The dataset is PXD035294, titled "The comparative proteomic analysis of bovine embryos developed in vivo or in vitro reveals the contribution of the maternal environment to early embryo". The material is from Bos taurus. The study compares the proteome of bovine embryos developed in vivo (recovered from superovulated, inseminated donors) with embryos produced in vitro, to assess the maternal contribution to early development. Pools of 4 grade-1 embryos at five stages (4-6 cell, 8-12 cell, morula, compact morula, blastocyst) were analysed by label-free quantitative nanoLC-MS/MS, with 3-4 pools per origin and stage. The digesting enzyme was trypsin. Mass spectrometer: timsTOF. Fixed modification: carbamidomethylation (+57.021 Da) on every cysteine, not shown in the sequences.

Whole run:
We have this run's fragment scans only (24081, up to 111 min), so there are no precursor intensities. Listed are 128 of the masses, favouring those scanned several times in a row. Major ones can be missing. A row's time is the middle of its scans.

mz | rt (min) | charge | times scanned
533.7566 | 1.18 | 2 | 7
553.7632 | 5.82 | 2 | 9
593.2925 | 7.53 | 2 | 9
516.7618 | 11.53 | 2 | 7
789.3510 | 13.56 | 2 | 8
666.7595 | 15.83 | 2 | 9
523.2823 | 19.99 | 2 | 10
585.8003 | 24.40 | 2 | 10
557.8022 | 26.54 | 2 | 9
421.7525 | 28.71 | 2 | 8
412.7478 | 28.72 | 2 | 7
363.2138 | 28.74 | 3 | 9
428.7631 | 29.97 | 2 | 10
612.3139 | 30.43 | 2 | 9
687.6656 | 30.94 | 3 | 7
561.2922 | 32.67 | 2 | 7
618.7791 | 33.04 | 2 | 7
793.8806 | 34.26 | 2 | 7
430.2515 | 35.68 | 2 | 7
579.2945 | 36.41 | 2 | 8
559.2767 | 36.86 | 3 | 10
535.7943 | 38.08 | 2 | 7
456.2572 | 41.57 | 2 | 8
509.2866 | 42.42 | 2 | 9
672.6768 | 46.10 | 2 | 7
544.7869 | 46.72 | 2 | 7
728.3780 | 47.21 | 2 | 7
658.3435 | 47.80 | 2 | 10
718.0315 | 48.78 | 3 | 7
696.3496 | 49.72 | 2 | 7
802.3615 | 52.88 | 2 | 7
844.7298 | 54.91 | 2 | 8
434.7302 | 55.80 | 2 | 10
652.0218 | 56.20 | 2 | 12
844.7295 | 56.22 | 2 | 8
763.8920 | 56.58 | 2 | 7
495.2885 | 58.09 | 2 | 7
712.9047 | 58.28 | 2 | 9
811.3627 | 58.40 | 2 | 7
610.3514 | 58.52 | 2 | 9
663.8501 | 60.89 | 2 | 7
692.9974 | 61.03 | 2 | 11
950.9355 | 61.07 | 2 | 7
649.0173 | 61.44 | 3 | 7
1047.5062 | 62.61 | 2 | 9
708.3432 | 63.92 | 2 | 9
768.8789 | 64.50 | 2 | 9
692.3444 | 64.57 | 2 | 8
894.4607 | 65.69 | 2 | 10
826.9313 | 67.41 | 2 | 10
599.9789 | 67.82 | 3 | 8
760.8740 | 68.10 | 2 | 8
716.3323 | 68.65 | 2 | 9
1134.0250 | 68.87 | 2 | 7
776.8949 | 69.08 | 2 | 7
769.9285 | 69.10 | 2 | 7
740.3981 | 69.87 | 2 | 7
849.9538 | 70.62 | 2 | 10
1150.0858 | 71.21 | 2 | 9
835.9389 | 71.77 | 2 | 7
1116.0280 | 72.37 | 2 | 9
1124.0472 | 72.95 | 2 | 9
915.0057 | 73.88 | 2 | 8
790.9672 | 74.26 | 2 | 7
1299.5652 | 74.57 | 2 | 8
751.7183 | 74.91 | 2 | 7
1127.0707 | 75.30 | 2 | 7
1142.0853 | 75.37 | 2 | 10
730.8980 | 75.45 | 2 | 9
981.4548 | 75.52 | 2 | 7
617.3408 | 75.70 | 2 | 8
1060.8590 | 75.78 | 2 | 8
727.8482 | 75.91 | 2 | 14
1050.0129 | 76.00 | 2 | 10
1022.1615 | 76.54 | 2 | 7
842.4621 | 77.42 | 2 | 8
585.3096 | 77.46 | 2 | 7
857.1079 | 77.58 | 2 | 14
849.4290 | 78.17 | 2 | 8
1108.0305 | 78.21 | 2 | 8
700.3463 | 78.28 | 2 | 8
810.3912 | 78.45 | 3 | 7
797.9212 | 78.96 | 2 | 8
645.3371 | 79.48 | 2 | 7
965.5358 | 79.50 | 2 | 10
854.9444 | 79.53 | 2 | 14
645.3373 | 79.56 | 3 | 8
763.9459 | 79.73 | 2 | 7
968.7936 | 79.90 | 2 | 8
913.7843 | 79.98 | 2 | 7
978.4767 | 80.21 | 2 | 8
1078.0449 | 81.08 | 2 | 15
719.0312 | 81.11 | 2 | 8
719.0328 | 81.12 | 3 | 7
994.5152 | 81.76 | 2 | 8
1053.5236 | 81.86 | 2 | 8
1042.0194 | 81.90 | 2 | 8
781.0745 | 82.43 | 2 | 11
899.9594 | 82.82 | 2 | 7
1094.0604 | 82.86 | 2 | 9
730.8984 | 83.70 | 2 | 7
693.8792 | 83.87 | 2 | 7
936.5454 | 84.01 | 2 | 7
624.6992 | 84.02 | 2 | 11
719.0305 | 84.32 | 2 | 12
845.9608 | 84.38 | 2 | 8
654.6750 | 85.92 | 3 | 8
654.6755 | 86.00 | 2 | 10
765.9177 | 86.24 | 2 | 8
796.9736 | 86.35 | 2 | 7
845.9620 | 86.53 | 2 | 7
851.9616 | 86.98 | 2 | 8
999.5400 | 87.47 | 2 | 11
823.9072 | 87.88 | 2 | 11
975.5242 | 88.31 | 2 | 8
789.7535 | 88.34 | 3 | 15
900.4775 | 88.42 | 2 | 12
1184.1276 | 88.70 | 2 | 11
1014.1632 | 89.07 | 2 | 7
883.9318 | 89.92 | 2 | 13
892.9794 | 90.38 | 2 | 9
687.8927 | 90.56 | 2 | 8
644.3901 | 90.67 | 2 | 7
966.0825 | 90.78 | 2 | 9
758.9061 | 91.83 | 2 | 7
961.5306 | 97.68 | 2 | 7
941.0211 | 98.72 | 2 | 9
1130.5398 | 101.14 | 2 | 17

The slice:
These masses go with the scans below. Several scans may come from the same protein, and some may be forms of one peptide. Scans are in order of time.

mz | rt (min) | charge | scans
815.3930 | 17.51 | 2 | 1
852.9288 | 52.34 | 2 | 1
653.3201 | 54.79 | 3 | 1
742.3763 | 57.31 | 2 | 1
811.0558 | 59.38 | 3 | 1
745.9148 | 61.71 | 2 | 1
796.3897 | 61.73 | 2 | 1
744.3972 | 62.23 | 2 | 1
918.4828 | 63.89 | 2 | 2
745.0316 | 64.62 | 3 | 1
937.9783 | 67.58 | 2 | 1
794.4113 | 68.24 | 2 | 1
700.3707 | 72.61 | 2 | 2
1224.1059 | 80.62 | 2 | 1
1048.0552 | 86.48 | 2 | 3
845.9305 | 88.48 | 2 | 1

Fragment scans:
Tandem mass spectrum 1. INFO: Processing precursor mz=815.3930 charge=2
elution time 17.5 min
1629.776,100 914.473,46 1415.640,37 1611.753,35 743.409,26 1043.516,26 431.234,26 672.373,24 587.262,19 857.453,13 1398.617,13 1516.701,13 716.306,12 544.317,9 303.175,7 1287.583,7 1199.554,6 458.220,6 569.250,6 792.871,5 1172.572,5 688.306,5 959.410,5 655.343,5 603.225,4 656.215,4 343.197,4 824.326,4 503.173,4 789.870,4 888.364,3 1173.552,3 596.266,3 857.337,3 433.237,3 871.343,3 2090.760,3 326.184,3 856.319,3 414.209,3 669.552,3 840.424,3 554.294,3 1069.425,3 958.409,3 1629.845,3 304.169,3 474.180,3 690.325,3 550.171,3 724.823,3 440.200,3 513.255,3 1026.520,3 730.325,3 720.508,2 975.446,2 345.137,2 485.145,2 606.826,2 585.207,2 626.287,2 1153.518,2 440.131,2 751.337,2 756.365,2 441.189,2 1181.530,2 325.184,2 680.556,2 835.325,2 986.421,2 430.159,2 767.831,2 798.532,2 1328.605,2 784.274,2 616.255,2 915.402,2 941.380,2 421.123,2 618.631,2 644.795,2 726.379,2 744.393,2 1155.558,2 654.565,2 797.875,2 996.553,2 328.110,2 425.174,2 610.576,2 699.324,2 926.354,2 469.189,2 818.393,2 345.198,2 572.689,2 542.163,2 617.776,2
Ranked matches: {"LTQDEEGNAQLQQR": "99%"}
Protein: Pyruvate dehydrogenase protein X component (PDHX, P22439)
Assigned peaks:
y2: 303.175
y3: 431.234
y4: 544.317
y5: 672.373
y6: 743.409
y7: 857.453
y8: 914.473
y9: 1043.516
y10: 1172.572
y11: 1287.583
y12: 1415.640
y13: 1516.701
b3: 343.197
b4: 458.220
b5: 587.262
b6: 716.306
b9: 958.409
b11: 1199.554
y3-NH3: 414.209
y5-NH3: 655.343
y6-NH3: 726.379
y7-NH3: 840.424
y9-H2O++: 513.255
y12-NH3: 1398.617
y12-H2O++: 699.324
b3-H2O: 325.184
b4-NH3: 441.189
b5-H2O: 569.250
b9-NH3: 941.380
b10-NH3: 1069.425
b11-H2O: 1181.530
a6: 688.306
precursor: 1629.776
TQD internal: 345.137
TQDE internal: 474.180

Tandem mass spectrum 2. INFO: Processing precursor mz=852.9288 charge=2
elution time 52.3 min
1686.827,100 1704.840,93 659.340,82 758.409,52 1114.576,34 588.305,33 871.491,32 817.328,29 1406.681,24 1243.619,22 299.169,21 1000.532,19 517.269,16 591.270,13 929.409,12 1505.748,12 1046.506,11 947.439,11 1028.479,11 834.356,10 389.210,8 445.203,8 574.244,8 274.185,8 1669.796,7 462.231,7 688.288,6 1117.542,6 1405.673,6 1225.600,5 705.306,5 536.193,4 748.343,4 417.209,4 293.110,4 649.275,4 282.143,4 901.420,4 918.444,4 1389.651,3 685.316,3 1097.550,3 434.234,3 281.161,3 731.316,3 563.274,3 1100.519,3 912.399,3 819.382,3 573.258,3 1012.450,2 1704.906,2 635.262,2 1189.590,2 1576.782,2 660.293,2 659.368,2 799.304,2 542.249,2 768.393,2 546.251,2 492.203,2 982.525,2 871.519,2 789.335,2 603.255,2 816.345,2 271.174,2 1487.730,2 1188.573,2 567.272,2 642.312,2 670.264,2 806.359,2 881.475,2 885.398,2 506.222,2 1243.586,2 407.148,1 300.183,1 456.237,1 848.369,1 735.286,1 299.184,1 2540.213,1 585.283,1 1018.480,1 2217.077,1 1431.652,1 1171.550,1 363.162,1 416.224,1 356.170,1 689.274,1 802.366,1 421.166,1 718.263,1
Ranked matches: {"QAVYENELVAAQDVR": "75%"}
Assigned peaks:
y2: 274.185
y3: 389.210
y4: 517.269
y5: 588.305
y6: 659.340
y7: 758.409
y8: 871.491
y9: 1000.532
y10: 1114.576
y11: 1243.619
y12: 1406.681
y13: 1505.748
y14: 1576.782
b3: 299.169
b4: 462.231
b5: 591.270
b7: 834.356
b8: 947.439
b9: 1046.506
b10: 1117.542
b11: 1188.573
b13: 1431.652
y6-NH3: 642.312
y9-H2O: 982.525
y10-NH3: 1097.550
y11-H2O: 1225.600
y12-NH3: 1389.651
y13-H2O: 1487.730
b3-H2O: 281.161
b3-NH3: 282.143
b4-NH3: 445.203
b5-H2O: 573.258
b5-NH3: 574.244
b6-NH3: 688.288
b7-H2O: 816.345
b7-NH3: 817.328
b10-NH3: 1100.519
b11-NH3: 1171.550
a3: 271.174
a4: 434.234
a5: 563.274
a7: 806.359
precursor: 1704.840
YE internal: 293.110
NELV internal: 456.237
VYEN internal: 506.222
YENE internal: 536.193

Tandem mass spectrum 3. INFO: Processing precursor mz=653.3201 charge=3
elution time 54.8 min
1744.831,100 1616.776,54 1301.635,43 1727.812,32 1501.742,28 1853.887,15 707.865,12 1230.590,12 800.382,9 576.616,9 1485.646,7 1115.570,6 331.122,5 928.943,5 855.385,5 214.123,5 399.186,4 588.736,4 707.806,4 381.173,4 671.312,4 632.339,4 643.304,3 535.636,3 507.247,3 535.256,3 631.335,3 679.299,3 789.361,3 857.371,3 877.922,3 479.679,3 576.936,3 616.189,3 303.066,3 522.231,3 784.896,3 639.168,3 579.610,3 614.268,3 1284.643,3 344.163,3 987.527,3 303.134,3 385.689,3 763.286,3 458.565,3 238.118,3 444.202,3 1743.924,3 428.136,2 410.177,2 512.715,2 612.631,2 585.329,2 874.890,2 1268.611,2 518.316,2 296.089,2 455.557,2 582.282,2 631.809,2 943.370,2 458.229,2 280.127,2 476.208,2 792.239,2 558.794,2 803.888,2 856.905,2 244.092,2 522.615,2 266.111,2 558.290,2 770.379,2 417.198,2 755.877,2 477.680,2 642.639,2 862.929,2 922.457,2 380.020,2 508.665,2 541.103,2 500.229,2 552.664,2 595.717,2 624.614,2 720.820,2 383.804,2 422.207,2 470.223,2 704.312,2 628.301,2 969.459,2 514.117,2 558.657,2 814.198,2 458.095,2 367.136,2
Ranked matches: {"NVQDSIADAEQRGENALK": "99%"}
Protein: Keratin 2 (KRT2, G3MZ71) (or a close relative)
Assigned peaks:
y6: 631.335
y10: 1115.570
y10++: 558.290
y11: 1230.590
y12: 1301.635
y13++: 707.865
y14: 1501.742
y15: 1616.776
y16: 1744.831
y16+++: 582.282
y17++: 922.457
y15-NH3++: 800.382
y16-NH3: 1727.812
QD internal: 244.092
QDS internal: 331.122
QDSI internal: 444.202
y10++ iso1: 558.794

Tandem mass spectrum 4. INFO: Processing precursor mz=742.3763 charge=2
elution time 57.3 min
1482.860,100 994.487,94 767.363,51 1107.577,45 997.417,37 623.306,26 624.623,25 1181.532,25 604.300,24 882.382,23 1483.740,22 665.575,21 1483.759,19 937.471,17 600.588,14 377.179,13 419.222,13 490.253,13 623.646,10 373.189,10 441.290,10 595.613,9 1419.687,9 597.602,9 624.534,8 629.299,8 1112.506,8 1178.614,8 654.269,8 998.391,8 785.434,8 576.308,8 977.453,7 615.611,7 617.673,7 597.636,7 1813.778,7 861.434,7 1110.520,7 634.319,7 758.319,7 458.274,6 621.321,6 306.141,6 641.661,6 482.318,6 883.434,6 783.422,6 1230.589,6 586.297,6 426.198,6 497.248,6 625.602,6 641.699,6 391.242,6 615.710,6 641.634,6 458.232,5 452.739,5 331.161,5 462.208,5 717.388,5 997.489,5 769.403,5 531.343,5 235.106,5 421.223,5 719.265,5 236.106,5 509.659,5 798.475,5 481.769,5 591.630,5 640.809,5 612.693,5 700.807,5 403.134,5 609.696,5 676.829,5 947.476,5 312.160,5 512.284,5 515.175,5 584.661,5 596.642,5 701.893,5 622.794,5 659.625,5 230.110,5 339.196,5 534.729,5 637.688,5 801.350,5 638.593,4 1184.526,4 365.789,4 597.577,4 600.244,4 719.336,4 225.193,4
Ranked matches: {"AAYALGGLGSGFASNK": "99%"}
Protein: Multifunctional protein CAD (CAD, A0AAA9SJJ8)
Assigned peaks:
y4: 419.222
y6: 623.306
y8: 767.363
y10: 937.471
y11: 994.487
y12: 1107.577
y13: 1178.614
b3: 306.141
b4: 377.179
b5: 490.253
b7: 604.300
b8: 717.388
b10: 861.434
y3-NH3: 331.161
y11-NH3: 977.453
b7-H2O: 586.297
a7: 576.308
precursor: 1483.740

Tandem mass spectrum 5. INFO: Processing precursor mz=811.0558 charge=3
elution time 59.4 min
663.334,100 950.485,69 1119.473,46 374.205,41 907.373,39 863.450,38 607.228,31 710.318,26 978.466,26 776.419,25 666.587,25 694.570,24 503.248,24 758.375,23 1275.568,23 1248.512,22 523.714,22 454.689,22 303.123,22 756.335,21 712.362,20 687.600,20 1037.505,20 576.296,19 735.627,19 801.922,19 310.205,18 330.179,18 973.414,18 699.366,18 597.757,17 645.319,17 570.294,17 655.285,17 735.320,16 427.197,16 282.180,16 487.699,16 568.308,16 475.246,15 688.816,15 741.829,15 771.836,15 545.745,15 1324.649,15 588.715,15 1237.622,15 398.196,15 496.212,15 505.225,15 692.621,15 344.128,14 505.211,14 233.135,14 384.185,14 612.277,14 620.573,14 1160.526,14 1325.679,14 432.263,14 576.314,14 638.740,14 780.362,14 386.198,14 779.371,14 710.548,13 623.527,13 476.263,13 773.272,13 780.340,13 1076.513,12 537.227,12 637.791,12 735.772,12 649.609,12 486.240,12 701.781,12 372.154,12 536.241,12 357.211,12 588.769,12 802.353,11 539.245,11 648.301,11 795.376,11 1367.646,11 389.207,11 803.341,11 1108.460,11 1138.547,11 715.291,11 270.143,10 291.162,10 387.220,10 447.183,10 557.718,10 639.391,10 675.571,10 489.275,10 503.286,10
Ranked matches: {"M(+15.99)SGDLSSNVTVSVTSSSISSGVASR": "99%"}
Protein: Keratin 2 (KRT2, G3MZ71) (or a close relative)
Assigned peaks:
y4: 432.263
y5: 489.275
y6: 576.314
y7: 663.334
y8: 776.419
y9: 863.450
y10: 950.485
y11: 1037.505
y12: 1138.547
y13: 1237.622
y14: 1324.649
y15++: 712.362
b6: 607.228
b9: 907.373
y7-H2O: 645.319
b13-H2O: 1275.568
VTVS internal: 387.220
Likely co-fragmented peptide: M(+15.99)LLEFTDTSYEEK (2+, m/z 811.36): b3 374.205, b4 503.248, y5 655.285, y6 756.335, y9 1119.473, y10 1248.512

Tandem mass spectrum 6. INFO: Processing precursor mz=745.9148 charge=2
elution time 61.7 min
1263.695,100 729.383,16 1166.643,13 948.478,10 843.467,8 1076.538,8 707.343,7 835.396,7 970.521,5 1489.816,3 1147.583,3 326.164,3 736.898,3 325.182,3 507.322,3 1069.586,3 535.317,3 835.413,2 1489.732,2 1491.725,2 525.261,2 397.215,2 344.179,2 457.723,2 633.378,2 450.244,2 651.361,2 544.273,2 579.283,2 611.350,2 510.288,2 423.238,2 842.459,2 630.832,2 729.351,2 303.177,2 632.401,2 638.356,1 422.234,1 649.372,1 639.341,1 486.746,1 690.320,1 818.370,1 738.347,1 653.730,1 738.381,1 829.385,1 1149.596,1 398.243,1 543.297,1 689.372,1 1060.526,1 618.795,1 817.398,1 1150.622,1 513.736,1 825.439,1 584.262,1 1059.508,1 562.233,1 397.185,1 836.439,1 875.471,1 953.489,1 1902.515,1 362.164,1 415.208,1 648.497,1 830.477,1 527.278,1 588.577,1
Ranked matches: {"LNPPVQLPASEGLR": "99%"}
Protein: Microtubule associated protein 1S (MAP1S, F1N1H2)
Assigned peaks:
y7: 729.383
y8: 842.459
y9: 970.521
y10: 1069.586
y11: 1166.643
y12: 1263.695
y13++: 689.372
b3: 325.182
b4: 422.234
y5-NH3: 544.273
y8-NH3: 825.439
y9-NH3: 953.489
y11-NH3: 1149.596
precursor-H2O++: 736.898
PPVQL internal: 535.317
Likely co-fragmented peptide: ETLAQLQQEFQR (2+, m/z 745.88): y2 303.177, b3 344.179, y3 450.244, y4 579.283, y5 707.343, y6 835.396, y7 948.478, y8 1076.538

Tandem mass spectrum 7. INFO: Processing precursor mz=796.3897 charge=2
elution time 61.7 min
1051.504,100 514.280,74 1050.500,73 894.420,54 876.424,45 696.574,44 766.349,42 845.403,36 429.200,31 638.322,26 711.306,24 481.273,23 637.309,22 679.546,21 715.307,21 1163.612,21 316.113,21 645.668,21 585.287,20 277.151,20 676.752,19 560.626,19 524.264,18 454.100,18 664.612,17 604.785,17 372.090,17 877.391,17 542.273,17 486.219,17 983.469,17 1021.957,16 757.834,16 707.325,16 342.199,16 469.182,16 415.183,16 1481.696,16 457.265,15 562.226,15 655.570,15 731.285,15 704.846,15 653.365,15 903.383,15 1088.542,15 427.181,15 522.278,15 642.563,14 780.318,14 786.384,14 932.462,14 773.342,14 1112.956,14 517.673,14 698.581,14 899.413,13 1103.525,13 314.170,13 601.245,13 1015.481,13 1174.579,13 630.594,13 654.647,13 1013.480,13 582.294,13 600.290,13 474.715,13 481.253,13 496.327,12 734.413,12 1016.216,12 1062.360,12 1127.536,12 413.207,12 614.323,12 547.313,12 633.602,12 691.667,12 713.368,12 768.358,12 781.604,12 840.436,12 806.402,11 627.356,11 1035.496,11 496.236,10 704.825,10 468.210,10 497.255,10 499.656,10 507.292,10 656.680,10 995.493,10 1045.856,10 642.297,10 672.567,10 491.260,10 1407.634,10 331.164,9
Ranked matches: {"LAEDLGVQEDVEFK": "99%"}
Protein: GDP-Man:Man(3)GlcNAc(2)-PP-Dol alpha-1,2-mannosyltransferase (ALG11, A0AAA9T257)
Assigned peaks:
y5: 637.309
y6: 766.349
y7: 894.420
y8++: 497.255
y9: 1050.500
y10: 1163.612
y10++: 582.294
y12: 1407.634
b3: 314.170
b4: 429.200
b5: 542.273
y2-NH3: 277.151
y7-H2O: 876.424
y7-NH3: 877.391
b5-H2O: 524.264
a5: 514.280
AED internal: 316.113
EDLG internal: 415.183

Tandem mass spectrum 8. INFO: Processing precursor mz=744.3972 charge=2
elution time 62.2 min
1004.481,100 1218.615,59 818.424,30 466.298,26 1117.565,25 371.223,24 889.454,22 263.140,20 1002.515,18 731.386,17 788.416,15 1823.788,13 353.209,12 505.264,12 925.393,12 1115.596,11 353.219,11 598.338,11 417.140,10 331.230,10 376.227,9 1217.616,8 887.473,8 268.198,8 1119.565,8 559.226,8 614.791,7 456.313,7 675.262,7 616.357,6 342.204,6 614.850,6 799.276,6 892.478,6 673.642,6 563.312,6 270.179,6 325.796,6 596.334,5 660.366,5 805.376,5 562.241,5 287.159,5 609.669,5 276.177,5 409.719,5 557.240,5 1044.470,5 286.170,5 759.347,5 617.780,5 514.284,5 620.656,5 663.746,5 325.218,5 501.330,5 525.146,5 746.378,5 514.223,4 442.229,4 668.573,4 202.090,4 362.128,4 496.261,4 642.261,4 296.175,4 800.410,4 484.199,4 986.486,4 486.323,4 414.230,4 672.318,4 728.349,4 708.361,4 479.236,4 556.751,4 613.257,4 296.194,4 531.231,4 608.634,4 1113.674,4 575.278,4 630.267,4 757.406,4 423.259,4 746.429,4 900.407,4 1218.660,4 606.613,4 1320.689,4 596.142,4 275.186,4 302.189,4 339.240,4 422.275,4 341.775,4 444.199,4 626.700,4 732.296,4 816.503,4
Ranked matches: {"AVVTLDASDDGILAK": "99%"}
Protein: Pyruvate dehydrogenase protein X component (PDHX, P22439)
Assigned peaks:
y3: 331.230
y5: 501.330
y6: 616.357
y7: 731.386
y8: 818.424
y8++: 409.719
y9: 889.454
y10: 1004.481
y11: 1117.565
y12: 1218.615
b3: 270.179
b4: 371.223
b8: 757.406
b11: 1044.470
y8-H2O: 800.410
y10-H2O: 986.486
b4-H2O: 353.219
b5-H2O: 466.298

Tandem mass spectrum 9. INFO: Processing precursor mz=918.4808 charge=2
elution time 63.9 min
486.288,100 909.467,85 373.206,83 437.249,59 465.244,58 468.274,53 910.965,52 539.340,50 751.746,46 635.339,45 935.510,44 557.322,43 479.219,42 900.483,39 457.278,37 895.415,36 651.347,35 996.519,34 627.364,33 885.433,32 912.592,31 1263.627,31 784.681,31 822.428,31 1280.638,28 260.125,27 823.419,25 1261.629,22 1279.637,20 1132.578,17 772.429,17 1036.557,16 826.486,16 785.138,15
Ranked matches: {"TASLLAENTLSTSTLASR": "90%"}
Protein: DNA-dependent protein kinase catalytic subunit (PRKDC, E1BLB6)
Assigned peaks:
y8: 822.428
y9: 935.510
y10: 1036.557
y12: 1279.637
b3: 260.125
b4: 373.206
b5: 486.288
b6: 557.322
y11-H2O: 1132.578
y12-H2O: 1261.629
b5-H2O: 468.274
b10-H2O: 996.519
precursor-H2O++: 909.467
y12 iso1: 1280.638

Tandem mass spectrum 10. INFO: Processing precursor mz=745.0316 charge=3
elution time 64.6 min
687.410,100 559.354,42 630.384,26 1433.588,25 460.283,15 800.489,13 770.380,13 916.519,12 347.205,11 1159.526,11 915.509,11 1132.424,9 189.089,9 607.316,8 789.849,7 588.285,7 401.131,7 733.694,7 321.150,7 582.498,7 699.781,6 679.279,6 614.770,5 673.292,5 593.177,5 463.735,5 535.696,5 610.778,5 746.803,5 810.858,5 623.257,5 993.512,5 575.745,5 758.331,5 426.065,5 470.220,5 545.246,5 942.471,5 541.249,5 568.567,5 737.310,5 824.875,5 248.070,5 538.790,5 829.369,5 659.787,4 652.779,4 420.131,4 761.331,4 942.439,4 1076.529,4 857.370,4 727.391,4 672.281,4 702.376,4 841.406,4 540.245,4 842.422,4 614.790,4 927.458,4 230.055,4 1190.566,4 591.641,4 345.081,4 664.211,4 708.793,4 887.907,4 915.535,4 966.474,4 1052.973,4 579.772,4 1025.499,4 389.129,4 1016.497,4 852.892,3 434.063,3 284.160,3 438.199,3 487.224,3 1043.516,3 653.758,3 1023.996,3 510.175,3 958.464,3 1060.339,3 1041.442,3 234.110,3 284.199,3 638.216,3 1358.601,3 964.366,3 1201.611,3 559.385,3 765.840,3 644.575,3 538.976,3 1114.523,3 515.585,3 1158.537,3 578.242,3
Ranked matches: {"STIPHAYATTDCDLGAVLTAR": "99%"}
Protein: Pyruvate dehydrogenase protein X component (PDHX, P22439)
Assigned peaks:
y3: 347.205
y4: 460.283
y5: 559.354
y6: 630.384
y7: 687.410
y8: 800.489
y9: 915.535
y11: 1190.566
y18++: 966.474
b2: 189.089
b6: 607.316
b7: 770.380
b8: 841.406
b9: 942.471
b10: 1043.516
b11: 1158.537
b11++: 579.772
b12++: 659.787
b13: 1433.588
b3-H2O: 284.160
b10-H2O: 1025.499

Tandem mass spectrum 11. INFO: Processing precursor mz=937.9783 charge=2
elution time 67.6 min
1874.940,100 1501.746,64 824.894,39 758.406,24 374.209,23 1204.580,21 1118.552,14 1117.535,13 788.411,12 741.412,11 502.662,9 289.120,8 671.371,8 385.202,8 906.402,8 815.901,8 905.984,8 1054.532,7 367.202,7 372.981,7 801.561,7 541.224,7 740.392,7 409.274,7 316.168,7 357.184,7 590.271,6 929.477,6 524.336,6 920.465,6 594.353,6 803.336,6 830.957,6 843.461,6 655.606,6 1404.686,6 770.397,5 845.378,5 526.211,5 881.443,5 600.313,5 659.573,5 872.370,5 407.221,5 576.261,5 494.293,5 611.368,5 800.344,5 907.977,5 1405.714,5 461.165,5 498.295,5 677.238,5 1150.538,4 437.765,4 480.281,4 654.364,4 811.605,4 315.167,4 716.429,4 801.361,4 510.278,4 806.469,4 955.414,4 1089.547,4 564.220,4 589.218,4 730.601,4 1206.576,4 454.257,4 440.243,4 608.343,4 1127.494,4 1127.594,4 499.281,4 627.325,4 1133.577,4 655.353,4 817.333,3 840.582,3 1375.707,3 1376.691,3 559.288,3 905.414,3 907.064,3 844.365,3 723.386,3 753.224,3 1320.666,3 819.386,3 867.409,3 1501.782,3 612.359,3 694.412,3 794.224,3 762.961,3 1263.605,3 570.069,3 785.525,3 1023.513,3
Ranked matches: {"ILM(+15.99)PSLSPTMEEGNIVK": "90%"}
Protein: Pyruvate dehydrogenase protein X component (PDHX, P22439)
Assigned peaks:
y7: 788.411
y10: 1117.535
y11: 1204.580
y13: 1404.686
y14: 1501.746
y15++: 824.894
y16++: 881.443
b3: 374.209
b6: 671.371
b7: 758.406
y7-H2O: 770.397
b5-CH4SO: 494.293
b7-CH4SO: 694.412
b7-H2O: 740.392
precursor-CH4SO++: 905.984
precursor: 1874.940
Likely co-fragmented peptide: SVQLAIEITTNSQEAAAK (2+, m/z 937.49): b3 315.167, b5 499.281, b7 741.412, y11 1133.577

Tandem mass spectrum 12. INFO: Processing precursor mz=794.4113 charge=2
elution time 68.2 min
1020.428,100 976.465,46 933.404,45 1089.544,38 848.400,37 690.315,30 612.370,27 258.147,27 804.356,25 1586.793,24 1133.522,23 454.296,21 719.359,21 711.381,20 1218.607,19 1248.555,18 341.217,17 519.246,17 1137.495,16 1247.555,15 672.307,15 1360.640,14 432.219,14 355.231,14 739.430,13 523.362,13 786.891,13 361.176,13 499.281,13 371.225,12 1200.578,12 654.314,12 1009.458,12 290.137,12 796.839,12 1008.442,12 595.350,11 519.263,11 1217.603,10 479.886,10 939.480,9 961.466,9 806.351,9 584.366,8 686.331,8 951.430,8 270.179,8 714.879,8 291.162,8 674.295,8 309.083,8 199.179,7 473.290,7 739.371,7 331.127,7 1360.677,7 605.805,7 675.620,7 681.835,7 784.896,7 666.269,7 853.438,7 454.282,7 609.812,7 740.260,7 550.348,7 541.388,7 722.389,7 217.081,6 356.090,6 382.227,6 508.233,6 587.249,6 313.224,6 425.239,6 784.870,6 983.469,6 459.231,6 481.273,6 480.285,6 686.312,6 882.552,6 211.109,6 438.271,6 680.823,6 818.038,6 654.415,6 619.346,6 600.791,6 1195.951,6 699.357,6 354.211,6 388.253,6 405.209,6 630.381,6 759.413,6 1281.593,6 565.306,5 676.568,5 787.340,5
Ranked matches: {"GSLLQLQESLSAADR": "99%"}
Protein: DNA-dependent protein kinase catalytic subunit (PRKDC, E1BLB6)
Assigned peaks:
y3: 361.176
y4: 432.219
y5: 519.246
y7: 719.359
y8: 848.400
y9: 976.465
y10: 1089.544
y11: 1217.603
y13++: 722.389
b3: 258.147
b4: 371.225
b5: 499.281
b6: 612.370
y11-NH3: 1200.578
y11-NH3++: 600.791
b5-H2O: 481.273
b6-NH3: 595.350
b9-NH3: 939.480
LLQ internal: 355.231
Likely co-fragmented peptide: LLLNLSENPAMTDR (2+, m/z 793.91): b4 454.296, b6 654.415, y6 690.315, y7 804.356, y8 933.404, y9 1020.428, y10 1133.522, y11 1247.555, y12 1360.640

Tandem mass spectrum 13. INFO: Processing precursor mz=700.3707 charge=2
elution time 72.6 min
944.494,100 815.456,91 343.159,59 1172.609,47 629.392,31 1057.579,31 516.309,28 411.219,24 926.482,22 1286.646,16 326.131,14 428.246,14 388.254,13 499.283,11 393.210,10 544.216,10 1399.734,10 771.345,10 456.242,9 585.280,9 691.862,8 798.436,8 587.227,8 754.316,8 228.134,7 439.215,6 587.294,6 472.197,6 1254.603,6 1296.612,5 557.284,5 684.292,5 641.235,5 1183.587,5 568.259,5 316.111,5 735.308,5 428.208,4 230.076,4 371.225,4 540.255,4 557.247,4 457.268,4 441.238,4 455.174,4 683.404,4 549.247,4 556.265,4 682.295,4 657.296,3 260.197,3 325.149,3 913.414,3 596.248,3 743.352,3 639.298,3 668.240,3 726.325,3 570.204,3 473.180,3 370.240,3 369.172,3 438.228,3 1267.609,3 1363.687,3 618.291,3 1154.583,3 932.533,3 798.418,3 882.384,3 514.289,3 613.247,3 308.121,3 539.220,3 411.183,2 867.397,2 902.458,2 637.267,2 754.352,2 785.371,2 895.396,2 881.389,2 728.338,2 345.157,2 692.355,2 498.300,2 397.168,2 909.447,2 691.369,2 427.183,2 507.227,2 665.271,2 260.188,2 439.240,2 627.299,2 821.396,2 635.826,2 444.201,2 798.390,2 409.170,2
Ranked matches: {"LNDLEEALQKAR": "90%"}
Protein: Keratin 2 (KRT2, G3MZ71) (or a close relative)
Assigned peaks:
y7: 815.456
y8: 944.494
y9: 1057.579
y10: 1172.609
y11: 1286.646
b2: 228.134
b3: 343.159
b4: 456.242
b5: 585.280
b7: 785.371
b10: 1154.583
y7-NH3: 798.436
y8-H2O: 926.482
b3-H2O: 325.149
b3-NH3: 326.131
b4-H2O: 438.228
b4-NH3: 439.215
b5-NH3: 568.259
a4: 428.246
a5: 557.284
precursor-H2O++: 691.369
precursor-NH3++: 691.862
precursor: 1399.734
LQK internal: 370.240
NDLE internal: 472.197

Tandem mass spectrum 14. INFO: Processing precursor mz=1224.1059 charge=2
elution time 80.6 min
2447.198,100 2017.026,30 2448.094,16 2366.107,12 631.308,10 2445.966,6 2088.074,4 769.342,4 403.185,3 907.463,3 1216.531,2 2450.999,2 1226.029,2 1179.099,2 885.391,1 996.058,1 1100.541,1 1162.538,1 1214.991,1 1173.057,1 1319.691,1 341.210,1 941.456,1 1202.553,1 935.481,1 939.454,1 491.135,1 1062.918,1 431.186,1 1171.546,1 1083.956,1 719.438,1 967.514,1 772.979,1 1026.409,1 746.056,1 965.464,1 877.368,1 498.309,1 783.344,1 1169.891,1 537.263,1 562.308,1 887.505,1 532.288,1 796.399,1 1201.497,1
Ranked matches: {"SGGSAAPPGSPVYLDLAYLPSGGSAR": "90%"}
Protein: Microtubule associated protein 1S (MAP1S, F1N1H2)
Assigned peaks:
y7: 631.308
y9: 907.463
y13: 1319.691
y20: 2017.026
y21: 2088.074
b6: 431.186
b10: 769.342
b12: 965.464
precursor: 2447.198

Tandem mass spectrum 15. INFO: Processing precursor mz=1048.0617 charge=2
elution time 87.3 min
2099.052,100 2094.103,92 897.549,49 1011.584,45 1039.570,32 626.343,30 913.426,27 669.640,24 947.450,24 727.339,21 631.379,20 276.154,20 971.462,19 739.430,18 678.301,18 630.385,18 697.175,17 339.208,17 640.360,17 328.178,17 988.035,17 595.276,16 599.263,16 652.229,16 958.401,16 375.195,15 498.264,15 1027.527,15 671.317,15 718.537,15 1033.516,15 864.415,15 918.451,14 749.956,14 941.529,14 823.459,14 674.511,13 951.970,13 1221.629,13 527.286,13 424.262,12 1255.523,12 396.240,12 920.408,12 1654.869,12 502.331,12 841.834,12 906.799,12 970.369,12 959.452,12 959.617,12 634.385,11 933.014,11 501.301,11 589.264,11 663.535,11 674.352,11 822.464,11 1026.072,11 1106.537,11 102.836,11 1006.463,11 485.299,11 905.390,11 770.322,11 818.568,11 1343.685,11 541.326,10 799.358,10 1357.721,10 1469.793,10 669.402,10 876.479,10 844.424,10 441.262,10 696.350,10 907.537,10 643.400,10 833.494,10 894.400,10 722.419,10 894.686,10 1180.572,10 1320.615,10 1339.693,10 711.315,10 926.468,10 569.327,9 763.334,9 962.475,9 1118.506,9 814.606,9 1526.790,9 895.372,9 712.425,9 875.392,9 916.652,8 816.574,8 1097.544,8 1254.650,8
Ranked matches: {"DVLIQGLTDENPGLQLTIR": "90%"}
Protein: DNA-dependent protein kinase catalytic subunit (PRKDC, E1BLB6)
Assigned peaks:
y4: 502.331
y5: 630.385
y8: 897.549
y9: 1011.584
y13: 1469.793
y14: 1526.790
y15: 1654.869
b3: 328.178
b4: 441.262
b5: 569.327
b6: 626.343
b7: 739.430
y4-NH3: 485.299
y12-NH3: 1339.693
b7-NH3: 722.419
b8-H2O: 822.464
b8-NH3: 823.459
b11-H2O: 1180.572
precursor-NH3++: 1039.570

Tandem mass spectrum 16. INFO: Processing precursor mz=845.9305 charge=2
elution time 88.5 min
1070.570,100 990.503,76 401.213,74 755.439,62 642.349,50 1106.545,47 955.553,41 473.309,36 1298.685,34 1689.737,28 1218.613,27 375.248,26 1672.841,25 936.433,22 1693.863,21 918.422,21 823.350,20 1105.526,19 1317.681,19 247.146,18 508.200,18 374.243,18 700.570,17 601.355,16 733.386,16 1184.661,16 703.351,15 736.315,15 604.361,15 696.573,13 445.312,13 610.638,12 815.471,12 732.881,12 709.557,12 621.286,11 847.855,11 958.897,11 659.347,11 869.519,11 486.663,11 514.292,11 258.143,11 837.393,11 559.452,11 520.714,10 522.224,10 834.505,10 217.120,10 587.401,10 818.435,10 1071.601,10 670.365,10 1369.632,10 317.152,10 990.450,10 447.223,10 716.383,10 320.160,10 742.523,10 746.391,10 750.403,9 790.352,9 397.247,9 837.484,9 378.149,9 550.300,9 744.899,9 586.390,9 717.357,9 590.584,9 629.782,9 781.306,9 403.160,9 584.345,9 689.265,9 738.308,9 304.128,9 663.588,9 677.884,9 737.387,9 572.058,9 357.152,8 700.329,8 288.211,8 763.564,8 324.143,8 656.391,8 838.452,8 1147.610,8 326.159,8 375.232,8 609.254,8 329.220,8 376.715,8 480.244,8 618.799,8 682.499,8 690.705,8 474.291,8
Ranked matches: {"SSFADIDSLLQIEPR": "99%"}
Protein: Translocase of outer mitochondrial membrane 34 (TOMM34, A0ABI0NLH2)
Assigned peaks:
y3: 401.213
y4: 514.292
y5: 642.349
y6: 755.439
y8: 955.553
y9: 1070.570
y11: 1298.685
b5: 508.200
b6: 621.286
b7: 736.315
b8: 823.350
b9: 936.433
y13-NH3++: 750.403
b3-H2O: 304.128
b9-H2O: 918.422
FADI internal: 447.223

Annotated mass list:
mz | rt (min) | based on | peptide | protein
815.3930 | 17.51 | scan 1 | LTQDEEGNAQLQQR | PDHX
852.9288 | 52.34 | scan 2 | QAVYENELVAAQDVR (uncertain) | -
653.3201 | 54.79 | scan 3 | NVQDSIADAEQRGENALK | KRT2 (or a close relative)
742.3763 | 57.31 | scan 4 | AAYALGGLGSGFASNK | CAD
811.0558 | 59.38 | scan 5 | M(+15.99)SGDLSSNVTVSVTSSSISSGVASR | KRT2 (or a close relative)
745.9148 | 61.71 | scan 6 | LNPPVQLPASEGLR | MAP1S
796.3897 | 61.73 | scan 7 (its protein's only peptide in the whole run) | LAEDLGVQEDVEFK | ALG11 (rests on one peptide)
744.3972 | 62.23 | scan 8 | AVVTLDASDDGILAK | PDHX
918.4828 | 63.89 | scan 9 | TASLLAENTLSTSTLASR | PRKDC
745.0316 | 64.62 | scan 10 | STIPHAYATTDCDLGAVLTAR | PDHX
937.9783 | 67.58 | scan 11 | ILM(+15.99)PSLSPTMEEGNIVK | PDHX
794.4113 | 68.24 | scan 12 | GSLLQLQESLSAADR | PRKDC
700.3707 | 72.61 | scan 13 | LNDLEEALQKAR | KRT2 (or a close relative)
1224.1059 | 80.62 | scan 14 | SGGSAAPPGSPVYLDLAYLPSGGSAR | MAP1S
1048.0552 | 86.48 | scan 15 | DVLIQGLTDENPGLQLTIR | PRKDC
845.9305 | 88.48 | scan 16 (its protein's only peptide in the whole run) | SSFADIDSLLQIEPR | TOMM34 (rests on one peptide)

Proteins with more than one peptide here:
- Scans 1, 8, 10 and 11: 4 peptides of Pyruvate dehydrogenase protein X component (PDHX, P22439). These scans cover residues 59-75, 98-112, 296-316 and 451-464 of its 501 residues.
- Scans 3, 5 and 13: 3 peptides of Keratin 2 (KRT2, G3MZ71). These scans cover residues 419-436, 442-453 and 491-515 of its 619 residues.
- Scans 6 and 14: 2 peptides of Microtubule associated protein 1S (MAP1S, F1N1H2). These scans cover residues 194-207 and 943-968 of its 1066 residues.
- Scans 9, 12 and 15: 3 peptides of DNA-dependent protein kinase catalytic subunit (PRKDC, E1BLB6). These scans cover residues 10-24, 2505-2523 and 3303-3320 of its 4124 residues.